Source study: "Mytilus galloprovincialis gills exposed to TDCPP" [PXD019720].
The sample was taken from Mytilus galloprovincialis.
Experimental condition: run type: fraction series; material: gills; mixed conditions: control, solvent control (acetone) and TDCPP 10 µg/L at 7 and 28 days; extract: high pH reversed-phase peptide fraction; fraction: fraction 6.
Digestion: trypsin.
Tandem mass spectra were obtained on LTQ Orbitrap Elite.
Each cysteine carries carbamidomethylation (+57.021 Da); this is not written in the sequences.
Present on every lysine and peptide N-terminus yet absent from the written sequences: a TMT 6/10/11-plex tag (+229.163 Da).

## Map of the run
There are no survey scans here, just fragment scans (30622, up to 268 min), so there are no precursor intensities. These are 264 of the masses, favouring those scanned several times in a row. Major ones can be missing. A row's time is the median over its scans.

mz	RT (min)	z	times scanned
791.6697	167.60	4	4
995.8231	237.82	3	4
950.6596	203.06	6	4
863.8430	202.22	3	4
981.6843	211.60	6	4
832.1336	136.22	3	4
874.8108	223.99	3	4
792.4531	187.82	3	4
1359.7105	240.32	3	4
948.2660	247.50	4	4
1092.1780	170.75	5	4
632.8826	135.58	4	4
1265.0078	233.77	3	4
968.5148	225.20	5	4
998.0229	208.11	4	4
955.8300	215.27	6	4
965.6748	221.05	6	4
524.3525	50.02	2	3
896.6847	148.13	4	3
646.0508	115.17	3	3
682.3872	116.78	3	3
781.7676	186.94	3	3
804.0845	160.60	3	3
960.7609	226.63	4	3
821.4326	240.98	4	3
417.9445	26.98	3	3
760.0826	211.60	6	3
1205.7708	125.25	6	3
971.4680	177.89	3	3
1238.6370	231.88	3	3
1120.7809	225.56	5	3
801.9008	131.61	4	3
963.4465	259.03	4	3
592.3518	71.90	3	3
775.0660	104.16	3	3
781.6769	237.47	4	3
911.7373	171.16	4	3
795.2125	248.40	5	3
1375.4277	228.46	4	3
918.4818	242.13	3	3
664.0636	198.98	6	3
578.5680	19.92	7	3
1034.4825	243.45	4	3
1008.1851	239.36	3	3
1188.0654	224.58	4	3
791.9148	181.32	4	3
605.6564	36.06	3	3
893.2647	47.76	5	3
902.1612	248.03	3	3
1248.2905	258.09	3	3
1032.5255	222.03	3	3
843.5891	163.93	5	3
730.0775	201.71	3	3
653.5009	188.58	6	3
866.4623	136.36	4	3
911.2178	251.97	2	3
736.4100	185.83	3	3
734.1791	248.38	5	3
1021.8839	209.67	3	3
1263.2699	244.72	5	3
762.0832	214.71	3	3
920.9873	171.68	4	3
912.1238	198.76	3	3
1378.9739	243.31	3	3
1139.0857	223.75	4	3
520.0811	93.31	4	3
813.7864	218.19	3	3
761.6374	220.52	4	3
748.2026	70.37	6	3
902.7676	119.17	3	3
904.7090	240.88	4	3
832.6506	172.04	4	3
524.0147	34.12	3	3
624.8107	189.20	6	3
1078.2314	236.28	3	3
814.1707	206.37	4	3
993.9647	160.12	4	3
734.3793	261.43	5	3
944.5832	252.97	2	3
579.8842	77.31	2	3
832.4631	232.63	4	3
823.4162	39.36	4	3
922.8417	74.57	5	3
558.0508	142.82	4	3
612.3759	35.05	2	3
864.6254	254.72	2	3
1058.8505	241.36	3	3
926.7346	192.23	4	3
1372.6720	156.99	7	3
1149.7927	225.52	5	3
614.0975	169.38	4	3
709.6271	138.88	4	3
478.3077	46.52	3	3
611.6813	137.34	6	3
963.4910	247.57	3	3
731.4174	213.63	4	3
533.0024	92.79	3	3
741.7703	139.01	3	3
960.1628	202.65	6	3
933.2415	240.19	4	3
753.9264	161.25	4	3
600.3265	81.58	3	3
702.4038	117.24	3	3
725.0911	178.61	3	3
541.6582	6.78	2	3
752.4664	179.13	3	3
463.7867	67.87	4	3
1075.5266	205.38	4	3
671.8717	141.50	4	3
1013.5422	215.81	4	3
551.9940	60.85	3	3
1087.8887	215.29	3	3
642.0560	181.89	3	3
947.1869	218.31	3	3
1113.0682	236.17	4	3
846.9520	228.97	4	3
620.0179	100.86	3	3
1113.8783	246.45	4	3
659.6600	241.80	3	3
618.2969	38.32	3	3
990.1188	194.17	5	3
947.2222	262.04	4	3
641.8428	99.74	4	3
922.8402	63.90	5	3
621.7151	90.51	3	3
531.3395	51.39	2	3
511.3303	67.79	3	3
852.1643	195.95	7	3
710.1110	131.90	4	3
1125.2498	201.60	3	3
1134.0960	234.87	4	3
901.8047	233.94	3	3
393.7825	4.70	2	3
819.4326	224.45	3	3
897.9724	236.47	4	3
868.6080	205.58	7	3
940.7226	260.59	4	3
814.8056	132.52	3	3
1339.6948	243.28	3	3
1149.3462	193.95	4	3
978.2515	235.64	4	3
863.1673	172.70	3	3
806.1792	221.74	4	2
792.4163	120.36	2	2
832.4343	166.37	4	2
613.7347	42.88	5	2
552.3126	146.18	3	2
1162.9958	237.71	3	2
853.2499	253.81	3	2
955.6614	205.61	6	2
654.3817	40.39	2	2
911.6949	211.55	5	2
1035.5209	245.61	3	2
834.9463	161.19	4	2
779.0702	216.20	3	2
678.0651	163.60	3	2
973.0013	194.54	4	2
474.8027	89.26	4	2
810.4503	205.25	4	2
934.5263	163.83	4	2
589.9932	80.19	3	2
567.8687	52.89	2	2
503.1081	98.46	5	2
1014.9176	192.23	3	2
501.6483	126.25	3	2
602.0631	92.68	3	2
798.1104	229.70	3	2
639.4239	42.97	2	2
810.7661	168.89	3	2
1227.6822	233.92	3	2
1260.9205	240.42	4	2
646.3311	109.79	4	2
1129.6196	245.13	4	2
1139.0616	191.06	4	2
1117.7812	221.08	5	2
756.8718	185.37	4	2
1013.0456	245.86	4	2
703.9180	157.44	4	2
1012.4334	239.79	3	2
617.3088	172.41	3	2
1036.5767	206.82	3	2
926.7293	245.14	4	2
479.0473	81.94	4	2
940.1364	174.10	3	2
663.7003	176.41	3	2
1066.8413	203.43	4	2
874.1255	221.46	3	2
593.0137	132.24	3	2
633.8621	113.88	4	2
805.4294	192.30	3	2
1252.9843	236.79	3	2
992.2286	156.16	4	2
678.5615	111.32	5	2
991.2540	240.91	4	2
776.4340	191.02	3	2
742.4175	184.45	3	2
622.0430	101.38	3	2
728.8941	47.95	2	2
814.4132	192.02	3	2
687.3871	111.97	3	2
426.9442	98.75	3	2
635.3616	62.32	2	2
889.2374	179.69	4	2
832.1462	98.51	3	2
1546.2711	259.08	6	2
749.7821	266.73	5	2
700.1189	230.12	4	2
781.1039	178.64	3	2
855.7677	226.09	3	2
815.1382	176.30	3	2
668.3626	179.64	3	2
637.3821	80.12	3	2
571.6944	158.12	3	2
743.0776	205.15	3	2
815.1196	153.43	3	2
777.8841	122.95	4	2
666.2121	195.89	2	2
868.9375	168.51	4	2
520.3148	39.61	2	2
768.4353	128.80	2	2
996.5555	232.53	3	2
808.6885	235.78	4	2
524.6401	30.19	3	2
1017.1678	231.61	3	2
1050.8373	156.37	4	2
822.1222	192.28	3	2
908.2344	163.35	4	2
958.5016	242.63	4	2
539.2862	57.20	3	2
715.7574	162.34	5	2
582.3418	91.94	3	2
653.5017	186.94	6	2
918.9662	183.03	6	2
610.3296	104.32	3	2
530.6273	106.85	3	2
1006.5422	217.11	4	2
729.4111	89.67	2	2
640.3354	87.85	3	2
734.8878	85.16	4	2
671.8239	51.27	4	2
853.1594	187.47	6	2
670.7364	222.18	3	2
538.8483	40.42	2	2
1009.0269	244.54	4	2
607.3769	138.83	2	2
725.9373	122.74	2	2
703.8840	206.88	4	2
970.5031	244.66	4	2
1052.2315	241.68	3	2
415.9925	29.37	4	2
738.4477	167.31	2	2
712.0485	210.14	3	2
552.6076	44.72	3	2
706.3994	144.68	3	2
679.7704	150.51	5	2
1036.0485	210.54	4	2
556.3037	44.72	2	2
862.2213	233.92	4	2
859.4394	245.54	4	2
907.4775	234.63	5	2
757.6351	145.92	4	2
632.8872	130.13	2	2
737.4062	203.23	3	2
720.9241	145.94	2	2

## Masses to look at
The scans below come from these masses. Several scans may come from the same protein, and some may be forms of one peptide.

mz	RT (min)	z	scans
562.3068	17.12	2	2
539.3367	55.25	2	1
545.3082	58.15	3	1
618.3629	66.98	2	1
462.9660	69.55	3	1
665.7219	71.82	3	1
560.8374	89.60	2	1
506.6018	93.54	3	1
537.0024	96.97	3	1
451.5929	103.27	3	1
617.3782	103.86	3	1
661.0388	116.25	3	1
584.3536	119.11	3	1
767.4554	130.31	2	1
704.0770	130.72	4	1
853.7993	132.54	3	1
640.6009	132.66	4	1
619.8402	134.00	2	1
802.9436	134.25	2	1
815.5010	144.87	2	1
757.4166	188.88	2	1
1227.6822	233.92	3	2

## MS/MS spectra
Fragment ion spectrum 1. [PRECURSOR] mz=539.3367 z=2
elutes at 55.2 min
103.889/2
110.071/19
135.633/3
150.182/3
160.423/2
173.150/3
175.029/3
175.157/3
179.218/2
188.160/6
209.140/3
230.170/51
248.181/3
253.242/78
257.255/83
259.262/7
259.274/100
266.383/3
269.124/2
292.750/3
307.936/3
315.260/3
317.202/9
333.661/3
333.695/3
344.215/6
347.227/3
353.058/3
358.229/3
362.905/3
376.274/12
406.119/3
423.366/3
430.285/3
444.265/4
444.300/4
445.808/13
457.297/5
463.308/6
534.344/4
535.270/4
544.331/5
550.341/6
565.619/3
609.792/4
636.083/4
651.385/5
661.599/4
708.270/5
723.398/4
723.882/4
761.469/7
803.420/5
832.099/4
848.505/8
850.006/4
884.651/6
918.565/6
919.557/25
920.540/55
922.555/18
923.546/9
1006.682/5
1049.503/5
Explained peaks: 230.170 (cleaved tag) | 317.202 (b1) | 376.274 (y1) | 430.285 (b2) | 463.308 (y2) | 534.344 (y3) | 544.331 (b4) | 761.469 (y6)
Peptide: SLGGASK
P(correct): 90%
Source protein: Syntaxin 17 (MGAL_10B011041, A0A8B6DHQ2)

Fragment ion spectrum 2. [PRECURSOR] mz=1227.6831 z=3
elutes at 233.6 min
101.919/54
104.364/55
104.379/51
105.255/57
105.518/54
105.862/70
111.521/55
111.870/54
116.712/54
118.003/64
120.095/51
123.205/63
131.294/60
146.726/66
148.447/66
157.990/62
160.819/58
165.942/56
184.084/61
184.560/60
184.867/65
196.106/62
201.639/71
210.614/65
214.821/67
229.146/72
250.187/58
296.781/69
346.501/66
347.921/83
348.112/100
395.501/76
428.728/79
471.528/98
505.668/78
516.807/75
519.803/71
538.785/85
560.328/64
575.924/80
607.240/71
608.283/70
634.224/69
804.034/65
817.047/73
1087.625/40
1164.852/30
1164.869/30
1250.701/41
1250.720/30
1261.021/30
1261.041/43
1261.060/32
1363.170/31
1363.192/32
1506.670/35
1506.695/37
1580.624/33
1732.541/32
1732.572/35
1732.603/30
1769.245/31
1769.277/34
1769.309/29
Explained peaks: -
Peptide: unassigned

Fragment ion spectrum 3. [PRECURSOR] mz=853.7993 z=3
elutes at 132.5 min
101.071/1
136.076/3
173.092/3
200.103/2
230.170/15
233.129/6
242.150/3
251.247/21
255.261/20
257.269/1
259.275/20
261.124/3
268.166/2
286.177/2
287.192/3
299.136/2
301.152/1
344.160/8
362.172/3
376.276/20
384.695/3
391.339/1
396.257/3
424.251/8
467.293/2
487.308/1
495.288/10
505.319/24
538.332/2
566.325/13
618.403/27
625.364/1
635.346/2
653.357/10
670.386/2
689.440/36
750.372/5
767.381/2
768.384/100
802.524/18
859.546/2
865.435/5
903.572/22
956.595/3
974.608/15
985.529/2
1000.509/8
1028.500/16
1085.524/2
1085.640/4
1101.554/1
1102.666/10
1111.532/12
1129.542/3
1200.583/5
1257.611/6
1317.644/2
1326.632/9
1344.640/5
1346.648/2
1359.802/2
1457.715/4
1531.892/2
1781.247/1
Explained peaks: 101.071 (imm(Q)) | 136.076 (imm(Y)) | 173.092 (TA internal) | 200.103 (QA internal) | 230.170 (cleaved tag) | 233.129 (PY-CO internal) | 242.150 (LQ internal) | 261.124 (PY internal) | 268.166 (ATL-H2O internal) | 286.177 (ATL internal) | 287.192 (b1) | 301.152 (QAT internal) | 344.160 (PYT-H2O internal) | 362.172 (PYT internal) | 376.276 (y1) | 384.695 (b6^2) | 396.257 (a2) | 424.251 (b2) | 467.293 (a3) | 487.308 (y2-H2O) | 495.288 (b3) | 505.319 (y2) | 538.332 (a4) | 566.325 (b4) | 618.403 (y3) | 625.364 (a5) | 635.346 (b5-H2O) | 653.357 (b5) | 689.440 (y4) | 750.372 (b6-H2O) | 768.384 (b6) | 802.524 (y5) | 865.435 (b7) | 903.572 (y6) | 956.595 (y7-H2O) | 974.608 (y7) | 1000.509 (a8) | 1028.500 (b8) | 1085.640 (y8-NH3) | 1101.554 (a9) | 1102.666 (y8) | 1111.532 (b9-H2O) | 1129.542 (b9) | 1200.583 (b10) | 1257.611 (b11) | 1326.632 (b12-H2O) | 1344.640 (b12) | 1359.802 (y11) | 1457.715 (b13) | 1531.892 (y13)
Peptide: GHAASDPYTAGSLQATLALEK
P(correct): 99%
Source protein: Putative C1q domain containing protein MgC1q8 (MgC1q8, F0V445)

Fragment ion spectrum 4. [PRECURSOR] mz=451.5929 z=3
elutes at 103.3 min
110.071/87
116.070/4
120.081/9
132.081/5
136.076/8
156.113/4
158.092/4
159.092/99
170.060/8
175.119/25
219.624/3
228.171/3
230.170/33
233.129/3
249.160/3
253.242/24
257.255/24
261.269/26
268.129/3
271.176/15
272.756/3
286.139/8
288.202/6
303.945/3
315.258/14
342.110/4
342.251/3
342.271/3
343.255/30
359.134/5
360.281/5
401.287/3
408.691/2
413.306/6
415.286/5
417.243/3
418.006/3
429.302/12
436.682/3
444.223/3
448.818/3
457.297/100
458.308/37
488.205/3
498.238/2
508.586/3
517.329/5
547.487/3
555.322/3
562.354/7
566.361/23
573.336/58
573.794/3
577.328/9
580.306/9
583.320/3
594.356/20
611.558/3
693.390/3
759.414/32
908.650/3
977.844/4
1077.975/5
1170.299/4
Explained peaks: 110.071 (imm(H)) | 158.092 (y1-NH3) | 159.092 (imm(W)) | 175.119 (y1) | 230.170 (cleaved tag) | 271.176 (y2-NH3) | 286.139 (DGI internal) | 288.202 (y2) | 315.258 (a1) | 343.255 (b1) | 359.134 (WDG internal) | 401.287 (y3) | 429.302 (a2) | 457.297 (b2) | 458.308 (y4) | 555.322 (y5-H2O) | 566.361 (a3) | 573.336 (y5) | 577.328 (b3-NH3) | 594.356 (b3) | 759.414 (y6)
Peptide: INHWDGIIR
P(correct): 99%
Source protein: Tubulin-specific chaperone D (MGAL_10B022415, A0A8B6GFI1)

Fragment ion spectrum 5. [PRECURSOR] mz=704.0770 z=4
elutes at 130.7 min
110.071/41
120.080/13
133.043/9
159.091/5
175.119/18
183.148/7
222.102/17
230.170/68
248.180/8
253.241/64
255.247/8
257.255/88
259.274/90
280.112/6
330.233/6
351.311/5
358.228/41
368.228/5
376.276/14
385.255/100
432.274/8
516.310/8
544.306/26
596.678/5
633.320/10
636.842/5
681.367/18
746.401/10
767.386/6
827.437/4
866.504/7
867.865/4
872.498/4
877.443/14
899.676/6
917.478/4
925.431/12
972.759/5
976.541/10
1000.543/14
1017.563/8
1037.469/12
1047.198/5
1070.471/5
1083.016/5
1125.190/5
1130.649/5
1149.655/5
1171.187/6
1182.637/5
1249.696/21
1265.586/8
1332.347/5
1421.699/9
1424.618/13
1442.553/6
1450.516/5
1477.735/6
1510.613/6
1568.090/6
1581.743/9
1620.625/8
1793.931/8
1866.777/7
Explained peaks: 110.071 (imm(H)) | 120.080 (imm(F)) | 133.043 (imm(C(cam))) | 159.091 (imm(W)) | 175.119 (y1) | 230.170 (cleaved tag) | 330.233 (a1) | 358.228 (b1) | 368.228 (y3-NH3) | 385.255 (y3) | 516.310 (a2) | 544.306 (b2) | 633.320 (CKD internal) | 681.367 (b3) | 746.401 (ICKD internal) | 925.431 (b5) | 1000.543 (y6-NH3) | 1017.563 (y6) | 1130.649 (y7) | 1421.699 (y9) | 1581.743 (y10)
Peptide: QWHEDCFCCMICKDPIR
P(correct): 99%
Source protein: Uncharacterized protein (MGAL_10B031643, A0A8B6FV73)

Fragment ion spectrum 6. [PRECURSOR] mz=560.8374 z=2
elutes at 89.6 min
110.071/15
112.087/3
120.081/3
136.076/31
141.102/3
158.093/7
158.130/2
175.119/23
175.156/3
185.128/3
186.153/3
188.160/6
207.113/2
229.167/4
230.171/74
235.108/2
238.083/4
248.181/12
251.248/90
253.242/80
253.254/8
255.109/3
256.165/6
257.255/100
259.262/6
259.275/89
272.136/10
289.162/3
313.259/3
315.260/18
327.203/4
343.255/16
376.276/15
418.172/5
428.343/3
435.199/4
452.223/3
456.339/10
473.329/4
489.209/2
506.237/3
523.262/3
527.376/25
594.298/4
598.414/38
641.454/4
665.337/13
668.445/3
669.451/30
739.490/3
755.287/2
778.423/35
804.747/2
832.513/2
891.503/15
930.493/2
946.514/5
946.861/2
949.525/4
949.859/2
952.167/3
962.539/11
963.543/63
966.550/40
Explained peaks: 112.087 (imm(R-NH3)) | 136.076 (imm(Y)) | 158.093 (y1-NH3) | 175.119 (y1) | 230.171 (cleaved tag) | 256.165 (IAA internal) | 272.136 (y2-NH3) | 289.162 (y2) | 315.260 (a1) | 327.203 (IAAA internal) | 343.255 (b1) | 428.343 (a2) | 435.199 (y3-NH3) | 452.223 (y3) | 456.339 (b2) | 506.237 (y4-NH3) | 523.262 (y4) | 527.376 (b3) | 594.298 (y5) | 598.414 (b4) | 641.454 (a5) | 665.337 (y6) | 669.451 (b5) | 778.423 (y7) | 832.513 (b6)
Peptide: IIAAAYNR
P(correct): 99%
Source protein: Prolyl 4-hydroxylase (MGAL_10B073135, A0A8B6FS43)

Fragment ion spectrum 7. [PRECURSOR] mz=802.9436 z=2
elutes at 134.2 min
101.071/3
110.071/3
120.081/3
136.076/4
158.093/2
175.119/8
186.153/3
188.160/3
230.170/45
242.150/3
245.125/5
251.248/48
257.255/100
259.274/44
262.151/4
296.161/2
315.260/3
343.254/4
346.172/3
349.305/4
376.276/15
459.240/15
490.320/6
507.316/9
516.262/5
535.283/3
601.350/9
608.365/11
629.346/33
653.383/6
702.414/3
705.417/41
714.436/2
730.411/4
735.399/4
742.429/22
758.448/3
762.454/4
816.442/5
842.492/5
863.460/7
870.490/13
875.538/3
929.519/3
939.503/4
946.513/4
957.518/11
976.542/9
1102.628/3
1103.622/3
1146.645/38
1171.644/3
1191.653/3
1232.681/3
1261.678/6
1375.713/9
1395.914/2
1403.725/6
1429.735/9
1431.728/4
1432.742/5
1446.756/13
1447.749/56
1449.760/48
Explained peaks: 101.071 (imm(Q)) | 158.093 (y1-NH3) | 175.119 (y1) | 230.170 (cleaved tag) | 245.125 (y2-NH3) | 262.151 (y2) | 346.172 (y3-NH3) | 459.240 (b3) | 516.262 (b4) | 535.283 (y5) | 601.350 (a5) | 629.346 (b5) | 714.436 (a6) | 735.399 (y7) | 742.429 (b6) | 842.492 (a7) | 863.460 (y8) | 870.490 (b7) | 939.503 (b8-H2O) | 957.518 (b8) | 976.542 (y9) | 1146.645 (y11) | 1171.644 (b10) | 1261.678 (y12)
Peptide: GGDGLLQSLTATSR
P(correct): 99%
Source protein: Uncharacterized protein (MGAL_10B001404, A0A8B6CXQ1)

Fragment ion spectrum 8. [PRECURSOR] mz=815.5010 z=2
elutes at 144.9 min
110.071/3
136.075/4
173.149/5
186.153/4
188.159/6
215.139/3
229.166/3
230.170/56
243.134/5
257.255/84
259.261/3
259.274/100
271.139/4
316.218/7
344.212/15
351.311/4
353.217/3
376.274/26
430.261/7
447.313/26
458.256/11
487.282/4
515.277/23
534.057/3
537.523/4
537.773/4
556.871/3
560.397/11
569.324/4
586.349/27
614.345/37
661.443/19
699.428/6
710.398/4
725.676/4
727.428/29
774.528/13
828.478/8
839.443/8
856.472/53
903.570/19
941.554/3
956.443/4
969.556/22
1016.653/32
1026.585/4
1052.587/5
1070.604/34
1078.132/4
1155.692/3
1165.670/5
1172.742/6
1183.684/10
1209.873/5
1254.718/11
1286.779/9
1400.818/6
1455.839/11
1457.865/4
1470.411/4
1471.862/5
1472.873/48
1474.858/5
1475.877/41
Explained peaks: 215.139 (LT internal) | 230.170 (cleaved tag) | 243.134 (LE internal) | 271.139 (NGV internal) | 316.218 (a1) | 344.212 (b1) | 376.274 (y1) | 430.261 (a2) | 447.313 (y2) | 458.256 (b2) | 487.282 (a3) | 515.277 (b3) | 560.397 (y3) | 586.349 (a4) | 614.345 (b4) | 661.443 (y4) | 710.398 (b5-NH3) | 727.428 (b5) | 774.528 (y5) | 828.478 (a6) | 839.443 (b6-NH3) | 856.472 (b6) | 903.570 (y6) | 941.554 (a7) | 969.556 (b7) | 1016.653 (y7) | 1052.587 (b8-H2O) | 1070.604 (b8) | 1155.692 (a9) | 1165.670 (b9-H2O) | 1172.742 (y9) | 1183.684 (b9) | 1254.718 (b10) | 1286.779 (y10)
Peptide: NNGVLELTLAK
P(correct): 99%
Source protein: Putative C1q domain containing protein MgC1q8 (MgC1q8, F0V445)

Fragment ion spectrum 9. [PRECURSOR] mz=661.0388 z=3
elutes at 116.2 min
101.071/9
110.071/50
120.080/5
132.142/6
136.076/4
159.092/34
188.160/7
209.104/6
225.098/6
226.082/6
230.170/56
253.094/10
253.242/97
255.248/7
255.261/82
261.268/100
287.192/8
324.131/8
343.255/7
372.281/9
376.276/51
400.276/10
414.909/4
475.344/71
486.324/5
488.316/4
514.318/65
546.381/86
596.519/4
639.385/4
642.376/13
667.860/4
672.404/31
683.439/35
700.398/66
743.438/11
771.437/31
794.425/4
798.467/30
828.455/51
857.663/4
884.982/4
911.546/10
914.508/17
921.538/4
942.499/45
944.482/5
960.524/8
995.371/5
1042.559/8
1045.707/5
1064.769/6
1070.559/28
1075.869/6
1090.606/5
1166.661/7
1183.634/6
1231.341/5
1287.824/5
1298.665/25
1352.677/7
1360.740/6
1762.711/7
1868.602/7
Explained peaks: 101.071 (imm(Q)) | 110.071 (imm(H)) | 159.092 (imm(W)) | 209.104 (HA internal) | 225.098 (DH-CO internal) | 230.170 (cleaved tag) | 253.094 (DH internal) | 287.192 (b1) | 324.131 (DHA internal) | 372.281 (a2) | 376.276 (y1) | 400.276 (b2) | 475.344 (y2) | 486.324 (a3) | 514.318 (b3) | 546.381 (y3) | 672.404 (a4) | 683.439 (y4) | 700.398 (b4) | 743.438 (a5) | 771.437 (b5) | 798.467 (y5) | 828.455 (b6) | 911.546 (y6) | 914.508 (a7) | 942.499 (b7) | 1042.559 (a8) | 1070.559 (b8) | 1183.634 (b9) | 1298.665 (b10)
Peptide: GLNWAGNQIDHAVK
P(correct): 99%
Source protein: Uncharacterized protein (MGAL_10B025606, A0A8B6HJK9)

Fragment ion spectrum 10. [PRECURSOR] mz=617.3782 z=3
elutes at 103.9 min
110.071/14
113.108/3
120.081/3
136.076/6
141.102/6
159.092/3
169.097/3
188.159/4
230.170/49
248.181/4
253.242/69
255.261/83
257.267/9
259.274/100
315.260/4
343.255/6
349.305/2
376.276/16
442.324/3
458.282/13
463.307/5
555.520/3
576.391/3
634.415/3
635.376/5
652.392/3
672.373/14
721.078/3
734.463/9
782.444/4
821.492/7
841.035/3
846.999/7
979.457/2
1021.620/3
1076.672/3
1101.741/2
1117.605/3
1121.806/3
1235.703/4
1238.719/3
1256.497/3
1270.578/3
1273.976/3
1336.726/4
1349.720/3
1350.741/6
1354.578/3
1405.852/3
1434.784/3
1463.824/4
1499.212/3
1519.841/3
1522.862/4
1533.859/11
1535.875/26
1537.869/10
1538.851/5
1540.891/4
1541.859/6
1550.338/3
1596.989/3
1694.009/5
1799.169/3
Explained peaks: 230.170 (cleaved tag) | 315.260 (a1) | 343.255 (b1) | 376.276 (y1) | 458.282 (b2) | 463.307 (y2) | 576.391 (y3) | 672.373 (b4) | 734.463 (y5) | 821.492 (y6)
Peptide: LDVDKSGTLSK
P(correct): 90%
Source protein: Sulfhydryl light chain (MGAL_10B035165, A0A8B6BHU6)

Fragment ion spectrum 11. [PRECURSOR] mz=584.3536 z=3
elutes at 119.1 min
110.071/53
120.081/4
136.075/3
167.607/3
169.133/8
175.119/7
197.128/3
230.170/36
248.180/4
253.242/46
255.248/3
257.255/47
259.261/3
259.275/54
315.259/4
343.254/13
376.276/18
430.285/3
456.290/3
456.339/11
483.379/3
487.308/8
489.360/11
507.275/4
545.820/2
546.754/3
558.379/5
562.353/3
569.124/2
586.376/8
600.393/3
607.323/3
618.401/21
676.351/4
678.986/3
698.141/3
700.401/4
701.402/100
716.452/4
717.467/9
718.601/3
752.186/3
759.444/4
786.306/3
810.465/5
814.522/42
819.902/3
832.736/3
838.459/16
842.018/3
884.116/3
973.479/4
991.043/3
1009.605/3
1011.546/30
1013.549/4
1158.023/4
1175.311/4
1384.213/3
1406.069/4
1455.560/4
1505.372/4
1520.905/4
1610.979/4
Explained peaks: 110.071 (imm(H)) | 169.133 (VP-CO internal) | 197.128 (VP internal) | 230.170 (cleaved tag) | 315.259 (a1) | 343.254 (b1) | 376.276 (y1) | 430.285 (b2) | 487.308 (b3) | 489.360 (y2) | 558.379 (a4) | 586.376 (b4) | 600.393 (y3-H2O) | 618.401 (y3) | 701.402 (b5) | 717.467 (y4) | 810.465 (a6) | 814.522 (y5) | 838.459 (b6)
Peptide: ISGVDHVPVELK
P(correct): 99%
Source protein: Uncharacterized protein (MGAL_10B009474, A0A8B6FAK8)

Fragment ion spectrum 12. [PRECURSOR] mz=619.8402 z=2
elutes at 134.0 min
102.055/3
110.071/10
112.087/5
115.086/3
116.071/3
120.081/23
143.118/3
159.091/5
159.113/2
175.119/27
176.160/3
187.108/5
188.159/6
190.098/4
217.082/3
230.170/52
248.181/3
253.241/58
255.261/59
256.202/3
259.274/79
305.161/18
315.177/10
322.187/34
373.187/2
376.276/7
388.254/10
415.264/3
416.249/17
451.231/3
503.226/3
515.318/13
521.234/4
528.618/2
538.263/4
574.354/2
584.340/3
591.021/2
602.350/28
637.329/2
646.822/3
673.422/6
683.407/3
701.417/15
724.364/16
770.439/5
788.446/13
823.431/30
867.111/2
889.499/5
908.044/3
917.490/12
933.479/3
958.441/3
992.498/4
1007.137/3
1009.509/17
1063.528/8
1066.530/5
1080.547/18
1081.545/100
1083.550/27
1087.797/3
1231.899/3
Explained peaks: 102.055 (imm(E)) | 112.087 (imm(R-NH3)) | 120.081 (imm(F)) | 159.091 (imm(W)) | 175.119 (y1) | 230.170 (cleaved tag) | 305.161 (y2-NH3) | 322.187 (y2) | 388.254 (a1) | 416.249 (b1) | 451.231 (y3) | 515.318 (b2) | 521.234 (y4-NH3) | 538.263 (y4) | 574.354 (a3) | 584.340 (b3-H2O) | 602.350 (b3) | 637.329 (y5) | 673.422 (a4) | 683.407 (b4-H2O) | 701.417 (b4) | 724.364 (y6) | 770.439 (b5-H2O) | 788.446 (b5) | 823.431 (y7) | 889.499 (a6) | 917.490 (b6)
Peptide: WVSVSEFR
P(correct): 99%
Source protein: Transcriptional coactivator p15 (PC4) C-terminal domain-containing protein (MGAL_10B093231, A0A8B6C4L7)

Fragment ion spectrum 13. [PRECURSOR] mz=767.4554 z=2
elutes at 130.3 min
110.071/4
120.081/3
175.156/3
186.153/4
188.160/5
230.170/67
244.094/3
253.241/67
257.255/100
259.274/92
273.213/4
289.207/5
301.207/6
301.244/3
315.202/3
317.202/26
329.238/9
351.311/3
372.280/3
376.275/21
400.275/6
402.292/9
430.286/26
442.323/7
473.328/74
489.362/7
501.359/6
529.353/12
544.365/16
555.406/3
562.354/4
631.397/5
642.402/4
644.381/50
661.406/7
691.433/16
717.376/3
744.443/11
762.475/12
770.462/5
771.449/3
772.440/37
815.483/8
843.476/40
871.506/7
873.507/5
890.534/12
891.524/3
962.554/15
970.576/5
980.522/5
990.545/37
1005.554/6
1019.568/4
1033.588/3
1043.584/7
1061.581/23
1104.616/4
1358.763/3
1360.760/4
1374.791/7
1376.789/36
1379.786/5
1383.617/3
Explained peaks: 120.081 (imm(F)) | 230.170 (cleaved tag) | 244.094 (DQ internal) | 289.207 (a1) | 317.202 (b1) | 376.275 (y1) | 402.292 (a2) | 430.286 (b2) | 473.328 (y2) | 501.359 (a3) | 529.353 (b3) | 544.365 (y3) | 644.381 (b4) | 691.433 (y4) | 744.443 (a5) | 762.475 (y5) | 772.440 (b5) | 815.483 (a6) | 843.476 (b6) | 873.507 (y6-NH3) | 890.534 (y6) | 962.554 (a7) | 990.545 (b7) | 1005.554 (y7) | 1033.588 (a8) | 1061.581 (b8) | 1104.616 (y8)
Peptide: SLVDQAFAPK
P(correct): 99%
Source protein: Uncharacterized protein (MGAL_10B031643, A0A8B6FV73)

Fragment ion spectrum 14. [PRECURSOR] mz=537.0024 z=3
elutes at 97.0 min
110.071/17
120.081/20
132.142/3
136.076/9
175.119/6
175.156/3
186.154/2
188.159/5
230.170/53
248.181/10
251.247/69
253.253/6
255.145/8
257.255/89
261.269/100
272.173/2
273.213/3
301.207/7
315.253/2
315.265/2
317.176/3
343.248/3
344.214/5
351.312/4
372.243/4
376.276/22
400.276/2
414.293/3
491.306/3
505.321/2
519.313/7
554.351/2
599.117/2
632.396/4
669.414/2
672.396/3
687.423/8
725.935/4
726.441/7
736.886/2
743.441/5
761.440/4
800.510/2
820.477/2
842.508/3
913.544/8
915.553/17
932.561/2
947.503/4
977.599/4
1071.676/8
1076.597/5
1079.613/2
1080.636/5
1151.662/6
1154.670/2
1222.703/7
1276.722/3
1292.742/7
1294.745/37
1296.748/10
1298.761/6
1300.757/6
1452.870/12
Explained peaks: 120.081 (imm(F)) | 230.170 (cleaved tag) | 273.213 (a1) | 301.207 (b1) | 372.243 (b2) | 376.276 (y1) | 491.306 (y2) | 519.313 (b3) | 632.396 (b4) | 761.440 (b5) | 977.599 (y4)
Peptide: AAFLEKDK
P(correct): 90%
Source protein: ubiquitinyl hydrolase 1 (MGAL_10B076172, A0A8B6BPP0)

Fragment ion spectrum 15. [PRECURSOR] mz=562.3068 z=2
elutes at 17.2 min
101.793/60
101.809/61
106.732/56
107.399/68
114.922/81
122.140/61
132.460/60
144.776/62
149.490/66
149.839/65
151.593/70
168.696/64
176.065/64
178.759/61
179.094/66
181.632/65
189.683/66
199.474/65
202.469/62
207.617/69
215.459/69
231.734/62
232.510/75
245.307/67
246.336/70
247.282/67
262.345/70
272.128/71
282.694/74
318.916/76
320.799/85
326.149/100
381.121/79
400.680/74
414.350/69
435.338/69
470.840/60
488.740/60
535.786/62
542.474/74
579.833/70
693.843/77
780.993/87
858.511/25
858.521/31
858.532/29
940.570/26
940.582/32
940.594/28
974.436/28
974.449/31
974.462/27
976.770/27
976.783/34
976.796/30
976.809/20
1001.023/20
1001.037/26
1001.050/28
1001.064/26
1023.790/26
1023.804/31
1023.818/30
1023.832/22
Explained peaks: -
Peptide: no reliable match

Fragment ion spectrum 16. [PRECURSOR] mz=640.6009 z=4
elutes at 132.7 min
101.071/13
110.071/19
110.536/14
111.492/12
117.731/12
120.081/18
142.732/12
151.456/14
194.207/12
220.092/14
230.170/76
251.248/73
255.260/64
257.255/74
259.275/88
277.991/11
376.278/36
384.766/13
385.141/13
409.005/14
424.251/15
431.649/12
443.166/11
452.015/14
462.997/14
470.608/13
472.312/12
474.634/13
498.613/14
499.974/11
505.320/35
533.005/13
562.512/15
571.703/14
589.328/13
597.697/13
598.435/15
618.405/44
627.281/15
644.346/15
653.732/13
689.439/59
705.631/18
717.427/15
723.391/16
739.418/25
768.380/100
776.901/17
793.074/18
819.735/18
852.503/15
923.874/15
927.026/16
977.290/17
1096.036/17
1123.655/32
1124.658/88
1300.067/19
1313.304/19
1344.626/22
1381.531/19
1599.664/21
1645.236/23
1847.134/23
Same neutral mass as scan 3, at another charge and at about the same time. Shared peaks include scan 3's b2, b6, b12, y1, y2, y3 and y4.
Explained peaks: 101.071 (imm(Q)) | 110.071 (imm(H)) | 230.170 (cleaved tag) | 376.278 (y1) | 424.251 (b2) | 505.320 (y2) | 618.405 (y3) | 689.439 (y4) | 768.380 (b6) | 1344.626 (b12)
Peptide: GHAASDPYTAGSLQATLALEK
P(correct): 90%
Source protein: Putative C1q domain containing protein MgC1q8 (MgC1q8, F0V445)

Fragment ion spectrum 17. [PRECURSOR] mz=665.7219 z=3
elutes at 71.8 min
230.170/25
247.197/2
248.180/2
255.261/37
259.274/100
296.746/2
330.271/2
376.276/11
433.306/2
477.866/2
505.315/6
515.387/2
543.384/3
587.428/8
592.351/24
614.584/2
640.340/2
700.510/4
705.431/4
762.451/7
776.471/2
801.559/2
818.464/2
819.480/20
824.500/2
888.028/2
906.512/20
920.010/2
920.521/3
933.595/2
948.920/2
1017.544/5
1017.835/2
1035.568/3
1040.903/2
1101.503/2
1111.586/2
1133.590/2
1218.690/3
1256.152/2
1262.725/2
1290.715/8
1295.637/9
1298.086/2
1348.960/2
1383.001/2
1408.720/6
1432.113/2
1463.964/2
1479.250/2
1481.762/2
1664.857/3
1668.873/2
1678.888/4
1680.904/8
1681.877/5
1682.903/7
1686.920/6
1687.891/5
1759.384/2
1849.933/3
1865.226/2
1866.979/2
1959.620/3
Explained peaks: 230.170 (cleaved tag) | 376.276 (y1) | 505.315 (y2) | 587.428 (b1) | 592.351 (y3) | 700.510 (b2) | 705.431 (y4) | 762.451 (y5) | 801.559 (b3) | 819.480 (y6) | 906.512 (y7) | 1017.544 (y8-NH3) | 1262.725 (a8) | 1290.715 (b8) | 1295.637 (y10) | 1408.720 (y11)
Peptide: KITCQSGGISEK
P(correct): 99%
Source protein: Putative C1q domain containing protein MgC1q8 (MgC1q8, F0V445)

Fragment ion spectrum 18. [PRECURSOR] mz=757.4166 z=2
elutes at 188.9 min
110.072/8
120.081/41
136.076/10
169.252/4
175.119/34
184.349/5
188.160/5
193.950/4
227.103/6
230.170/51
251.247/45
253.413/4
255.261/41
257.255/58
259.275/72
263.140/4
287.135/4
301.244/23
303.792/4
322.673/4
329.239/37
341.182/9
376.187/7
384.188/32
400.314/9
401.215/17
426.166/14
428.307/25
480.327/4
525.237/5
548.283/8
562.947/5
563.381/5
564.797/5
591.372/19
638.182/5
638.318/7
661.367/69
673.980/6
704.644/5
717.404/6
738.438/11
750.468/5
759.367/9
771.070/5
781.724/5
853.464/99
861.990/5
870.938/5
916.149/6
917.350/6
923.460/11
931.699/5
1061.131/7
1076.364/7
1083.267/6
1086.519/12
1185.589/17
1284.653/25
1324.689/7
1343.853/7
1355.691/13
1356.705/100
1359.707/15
Explained peaks: 120.081 (imm(F)) | 136.076 (imm(Y)) | 175.119 (y1) | 227.103 (PE internal) | 230.170 (cleaved tag) | 263.140 (VY internal) | 287.135 (y2-NH3) | 301.244 (a1) | 322.673 (y5-NH3^2) | 329.239 (b1) | 376.187 (FDL internal) | 384.188 (y3-NH3) | 400.314 (a2) | 401.215 (y3) | 426.166 (YFD internal) | 428.307 (b2) | 525.237 (VYFD internal) | 548.283 (y4) | 563.381 (a3) | 591.372 (b3) | 661.367 (y5) | 738.438 (b4) | 759.367 (y6-NH3) | 853.464 (b5) | 923.460 (y7) | 1086.519 (y8) | 1185.589 (y9)
Peptide: VVYFDLFPER
P(correct): 99%
Source protein: Aprataxin and PNK-like factor PBZ domain-containing protein (MGAL_10B039129, A0A8B6FHH6)

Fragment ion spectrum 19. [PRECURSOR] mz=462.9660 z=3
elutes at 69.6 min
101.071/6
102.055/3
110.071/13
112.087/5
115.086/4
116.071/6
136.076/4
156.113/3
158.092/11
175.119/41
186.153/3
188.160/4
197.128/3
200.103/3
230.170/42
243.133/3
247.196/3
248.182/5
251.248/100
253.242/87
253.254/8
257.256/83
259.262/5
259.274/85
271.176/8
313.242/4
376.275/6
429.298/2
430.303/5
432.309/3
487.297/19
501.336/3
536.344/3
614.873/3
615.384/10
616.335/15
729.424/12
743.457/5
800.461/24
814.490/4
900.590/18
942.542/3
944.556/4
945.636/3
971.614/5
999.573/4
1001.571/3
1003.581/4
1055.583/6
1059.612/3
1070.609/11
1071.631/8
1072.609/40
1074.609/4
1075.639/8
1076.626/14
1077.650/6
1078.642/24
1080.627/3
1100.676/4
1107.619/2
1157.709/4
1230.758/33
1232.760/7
Explained peaks: 101.071 (imm(Q)) | 102.055 (imm(E)) | 112.087 (imm(R-NH3)) | 158.092 (y1-NH3) | 175.119 (y1) | 230.170 (cleaved tag) | 271.176 (y2-NH3) | 487.297 (y4) | 616.335 (y5) | 729.424 (y6) | 800.461 (y7) | 900.590 (b4)
Peptide: KALEAQLR
P(correct): 99%
Source protein: Uncharacterized protein (MGAL_10B001404, A0A8B6CXQ1)

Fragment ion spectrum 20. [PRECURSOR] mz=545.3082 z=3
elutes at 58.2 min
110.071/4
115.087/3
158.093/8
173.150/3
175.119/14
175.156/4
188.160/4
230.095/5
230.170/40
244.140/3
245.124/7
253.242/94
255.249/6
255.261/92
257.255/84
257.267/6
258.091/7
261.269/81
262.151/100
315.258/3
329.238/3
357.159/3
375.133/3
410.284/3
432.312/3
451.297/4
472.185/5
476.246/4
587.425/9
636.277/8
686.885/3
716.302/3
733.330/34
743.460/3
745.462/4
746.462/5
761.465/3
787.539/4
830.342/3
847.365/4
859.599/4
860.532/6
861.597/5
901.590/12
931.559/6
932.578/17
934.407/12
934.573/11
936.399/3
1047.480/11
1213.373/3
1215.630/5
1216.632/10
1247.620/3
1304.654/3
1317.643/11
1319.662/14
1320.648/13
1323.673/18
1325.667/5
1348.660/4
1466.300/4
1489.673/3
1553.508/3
Explained peaks: 158.093 (y1-NH3) | 175.119 (y1) | 230.170 (cleaved tag) | 244.140 (y2-H2O) | 245.124 (y2-NH3) | 262.151 (y2) | 357.159 (PCV internal) | 375.133 (CVD internal) | 451.297 (b4^2) | 472.185 (PCVD internal) | 476.246 (y4) | 587.425 (b1) | 636.277 (y5) | 686.885 (b8^2) | 716.302 (y6-NH3) | 733.330 (y6) | 787.539 (b3) | 830.342 (y7-NH3) | 847.365 (y7) | 901.590 (b4) | 934.407 (y8) | 1047.480 (y9)
Peptide: KLSNPCVDSR
P(correct): 99%
Source protein: SH3 domain-containing protein (MGAL_10B074270, A0A8B6F175)

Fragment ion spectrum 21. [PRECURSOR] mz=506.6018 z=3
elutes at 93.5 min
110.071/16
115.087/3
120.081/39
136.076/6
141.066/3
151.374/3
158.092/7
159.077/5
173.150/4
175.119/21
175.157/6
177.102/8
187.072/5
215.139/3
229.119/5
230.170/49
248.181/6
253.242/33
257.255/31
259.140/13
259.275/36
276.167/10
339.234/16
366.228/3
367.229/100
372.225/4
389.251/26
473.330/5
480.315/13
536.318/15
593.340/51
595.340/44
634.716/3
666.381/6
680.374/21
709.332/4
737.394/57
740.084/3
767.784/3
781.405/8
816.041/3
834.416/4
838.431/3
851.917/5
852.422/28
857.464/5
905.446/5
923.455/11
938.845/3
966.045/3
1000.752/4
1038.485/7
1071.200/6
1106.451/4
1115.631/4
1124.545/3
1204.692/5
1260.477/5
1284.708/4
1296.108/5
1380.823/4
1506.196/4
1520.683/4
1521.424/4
Explained peaks: 110.071 (imm(H)) | 120.081 (imm(F)) | 158.092 (y1-NH3) | 159.077 (DA-CO internal) | 175.119 (y1) | 187.072 (DA internal) | 215.139 (LT internal) | 229.119 (LD internal) | 230.170 (cleaved tag) | 259.140 (y2-NH3) | 276.167 (y2) | 339.234 (a1) | 367.229 (b1) | 372.225 (y3-NH3) | 389.251 (y3) | 480.315 (b2) | 536.318 (y4) | 593.340 (y5) | 595.340 (b3) | 666.381 (b4) | 680.374 (y6) | 737.394 (y7) | 781.405 (b5) | 834.416 (y8-H2O) | 838.431 (b6) | 852.422 (y8) | 905.446 (y9-H2O) | 923.455 (y9) | 1038.485 (y10)
Peptide: HLDADGSGFLTR
P(correct): 99%
Source protein: Sulfhydryl light chain (MGAL_10B035165, A0A8B6BHU6)

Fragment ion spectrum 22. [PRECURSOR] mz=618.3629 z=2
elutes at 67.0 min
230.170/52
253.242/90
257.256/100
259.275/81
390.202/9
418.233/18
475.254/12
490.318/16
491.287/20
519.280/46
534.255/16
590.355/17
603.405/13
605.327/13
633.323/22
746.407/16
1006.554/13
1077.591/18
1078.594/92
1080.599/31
Explained peaks: 230.170 (cleaved tag) | 390.202 (b1) | 490.318 (y2) | 534.255 (b3) | 603.405 (y3) | 605.327 (a4) | 633.323 (b4) | 746.407 (b5)
Peptide: CSGVINK
P(correct): 90%
Source protein: Uncharacterized protein (MGAL_10B031643, A0A8B6FV73)

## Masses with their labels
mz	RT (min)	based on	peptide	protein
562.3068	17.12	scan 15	unknown	-
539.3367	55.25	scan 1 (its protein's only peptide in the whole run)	SLGGASK	Syntaxin 17 (A0A8B6DHQ2) (rests on one peptide)
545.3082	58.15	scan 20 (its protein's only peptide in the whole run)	KLSNPCVDSR	SH3 domain-containing protein (A0A8B6F175) (rests on one peptide)
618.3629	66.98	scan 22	CSGVINK	Uncharacterized protein (A0A8B6FV73)
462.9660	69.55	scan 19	KALEAQLR	Uncharacterized protein (A0A8B6CXQ1)
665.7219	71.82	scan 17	KITCQSGGISEK	MgC1q8
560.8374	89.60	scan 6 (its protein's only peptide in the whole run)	IIAAAYNR	Prolyl 4-hydroxylase (A0A8B6FS43) (rests on one peptide)
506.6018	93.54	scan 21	HLDADGSGFLTR	Sulfhydryl light chain (A0A8B6BHU6)
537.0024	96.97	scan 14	AAFLEKDK	ubiquitinyl hydrolase 1 (A0A8B6BPP0)
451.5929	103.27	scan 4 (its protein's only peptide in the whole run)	INHWDGIIR	Tubulin-specific chaperone D (A0A8B6GFI1) (rests on one peptide)
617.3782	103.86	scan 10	LDVDKSGTLSK	Sulfhydryl light chain (A0A8B6BHU6)
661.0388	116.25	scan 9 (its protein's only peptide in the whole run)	GLNWAGNQIDHAVK	Uncharacterized protein (A0A8B6HJK9) (rests on one peptide)
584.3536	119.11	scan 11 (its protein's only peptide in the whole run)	ISGVDHVPVELK	Uncharacterized protein (A0A8B6FAK8) (rests on one peptide)
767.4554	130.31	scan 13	SLVDQAFAPK	Uncharacterized protein (A0A8B6FV73)
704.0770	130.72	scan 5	QWHEDCFCCMICKDPIR	Uncharacterized protein (A0A8B6FV73)
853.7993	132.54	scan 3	GHAASDPYTAGSLQATLALEK	MgC1q8
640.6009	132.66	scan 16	GHAASDPYTAGSLQATLALEK	MgC1q8
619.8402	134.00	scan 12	WVSVSEFR	Transcriptional coactivator p15 (PC4) C-terminal domain-containing protein (A0A8B6C4L7)
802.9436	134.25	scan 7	GGDGLLQSLTATSR	Uncharacterized protein (A0A8B6CXQ1)
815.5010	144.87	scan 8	NNGVLELTLAK	MgC1q8
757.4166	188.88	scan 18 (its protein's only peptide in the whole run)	VVYFDLFPER	Aprataxin and PNK-like factor PBZ domain-containing protein (A0A8B6FHH6) (rests on one peptide)
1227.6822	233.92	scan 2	unknown	-

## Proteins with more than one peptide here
- Scans 3, 8, 16 and 17: 3 peptides of Putative C1q domain containing protein MgC1q8 (MgC1q8, F0V445). These scans cover residues 62-73, 133-143 and 151-171 of its 199 residues.
- Scans 5, 13 and 22: 3 peptides of Uncharacterized protein (MGAL_10B031643, A0A8B6FV73). These scans cover residues 375-384, 430-446 and 474-480 of its 587 residues.
- Scans 7 and 19: 2 peptides of Uncharacterized protein (MGAL_10B001404, A0A8B6CXQ1). These scans cover residues 28-35 and 242-255 of its 302 residues.
- Scans 10 and 21: 2 peptides of Sulfhydryl light chain (MGAL_10B035165, A0A8B6BHU6). These scans cover residues 94-105 and 165-175 of its 223 residues.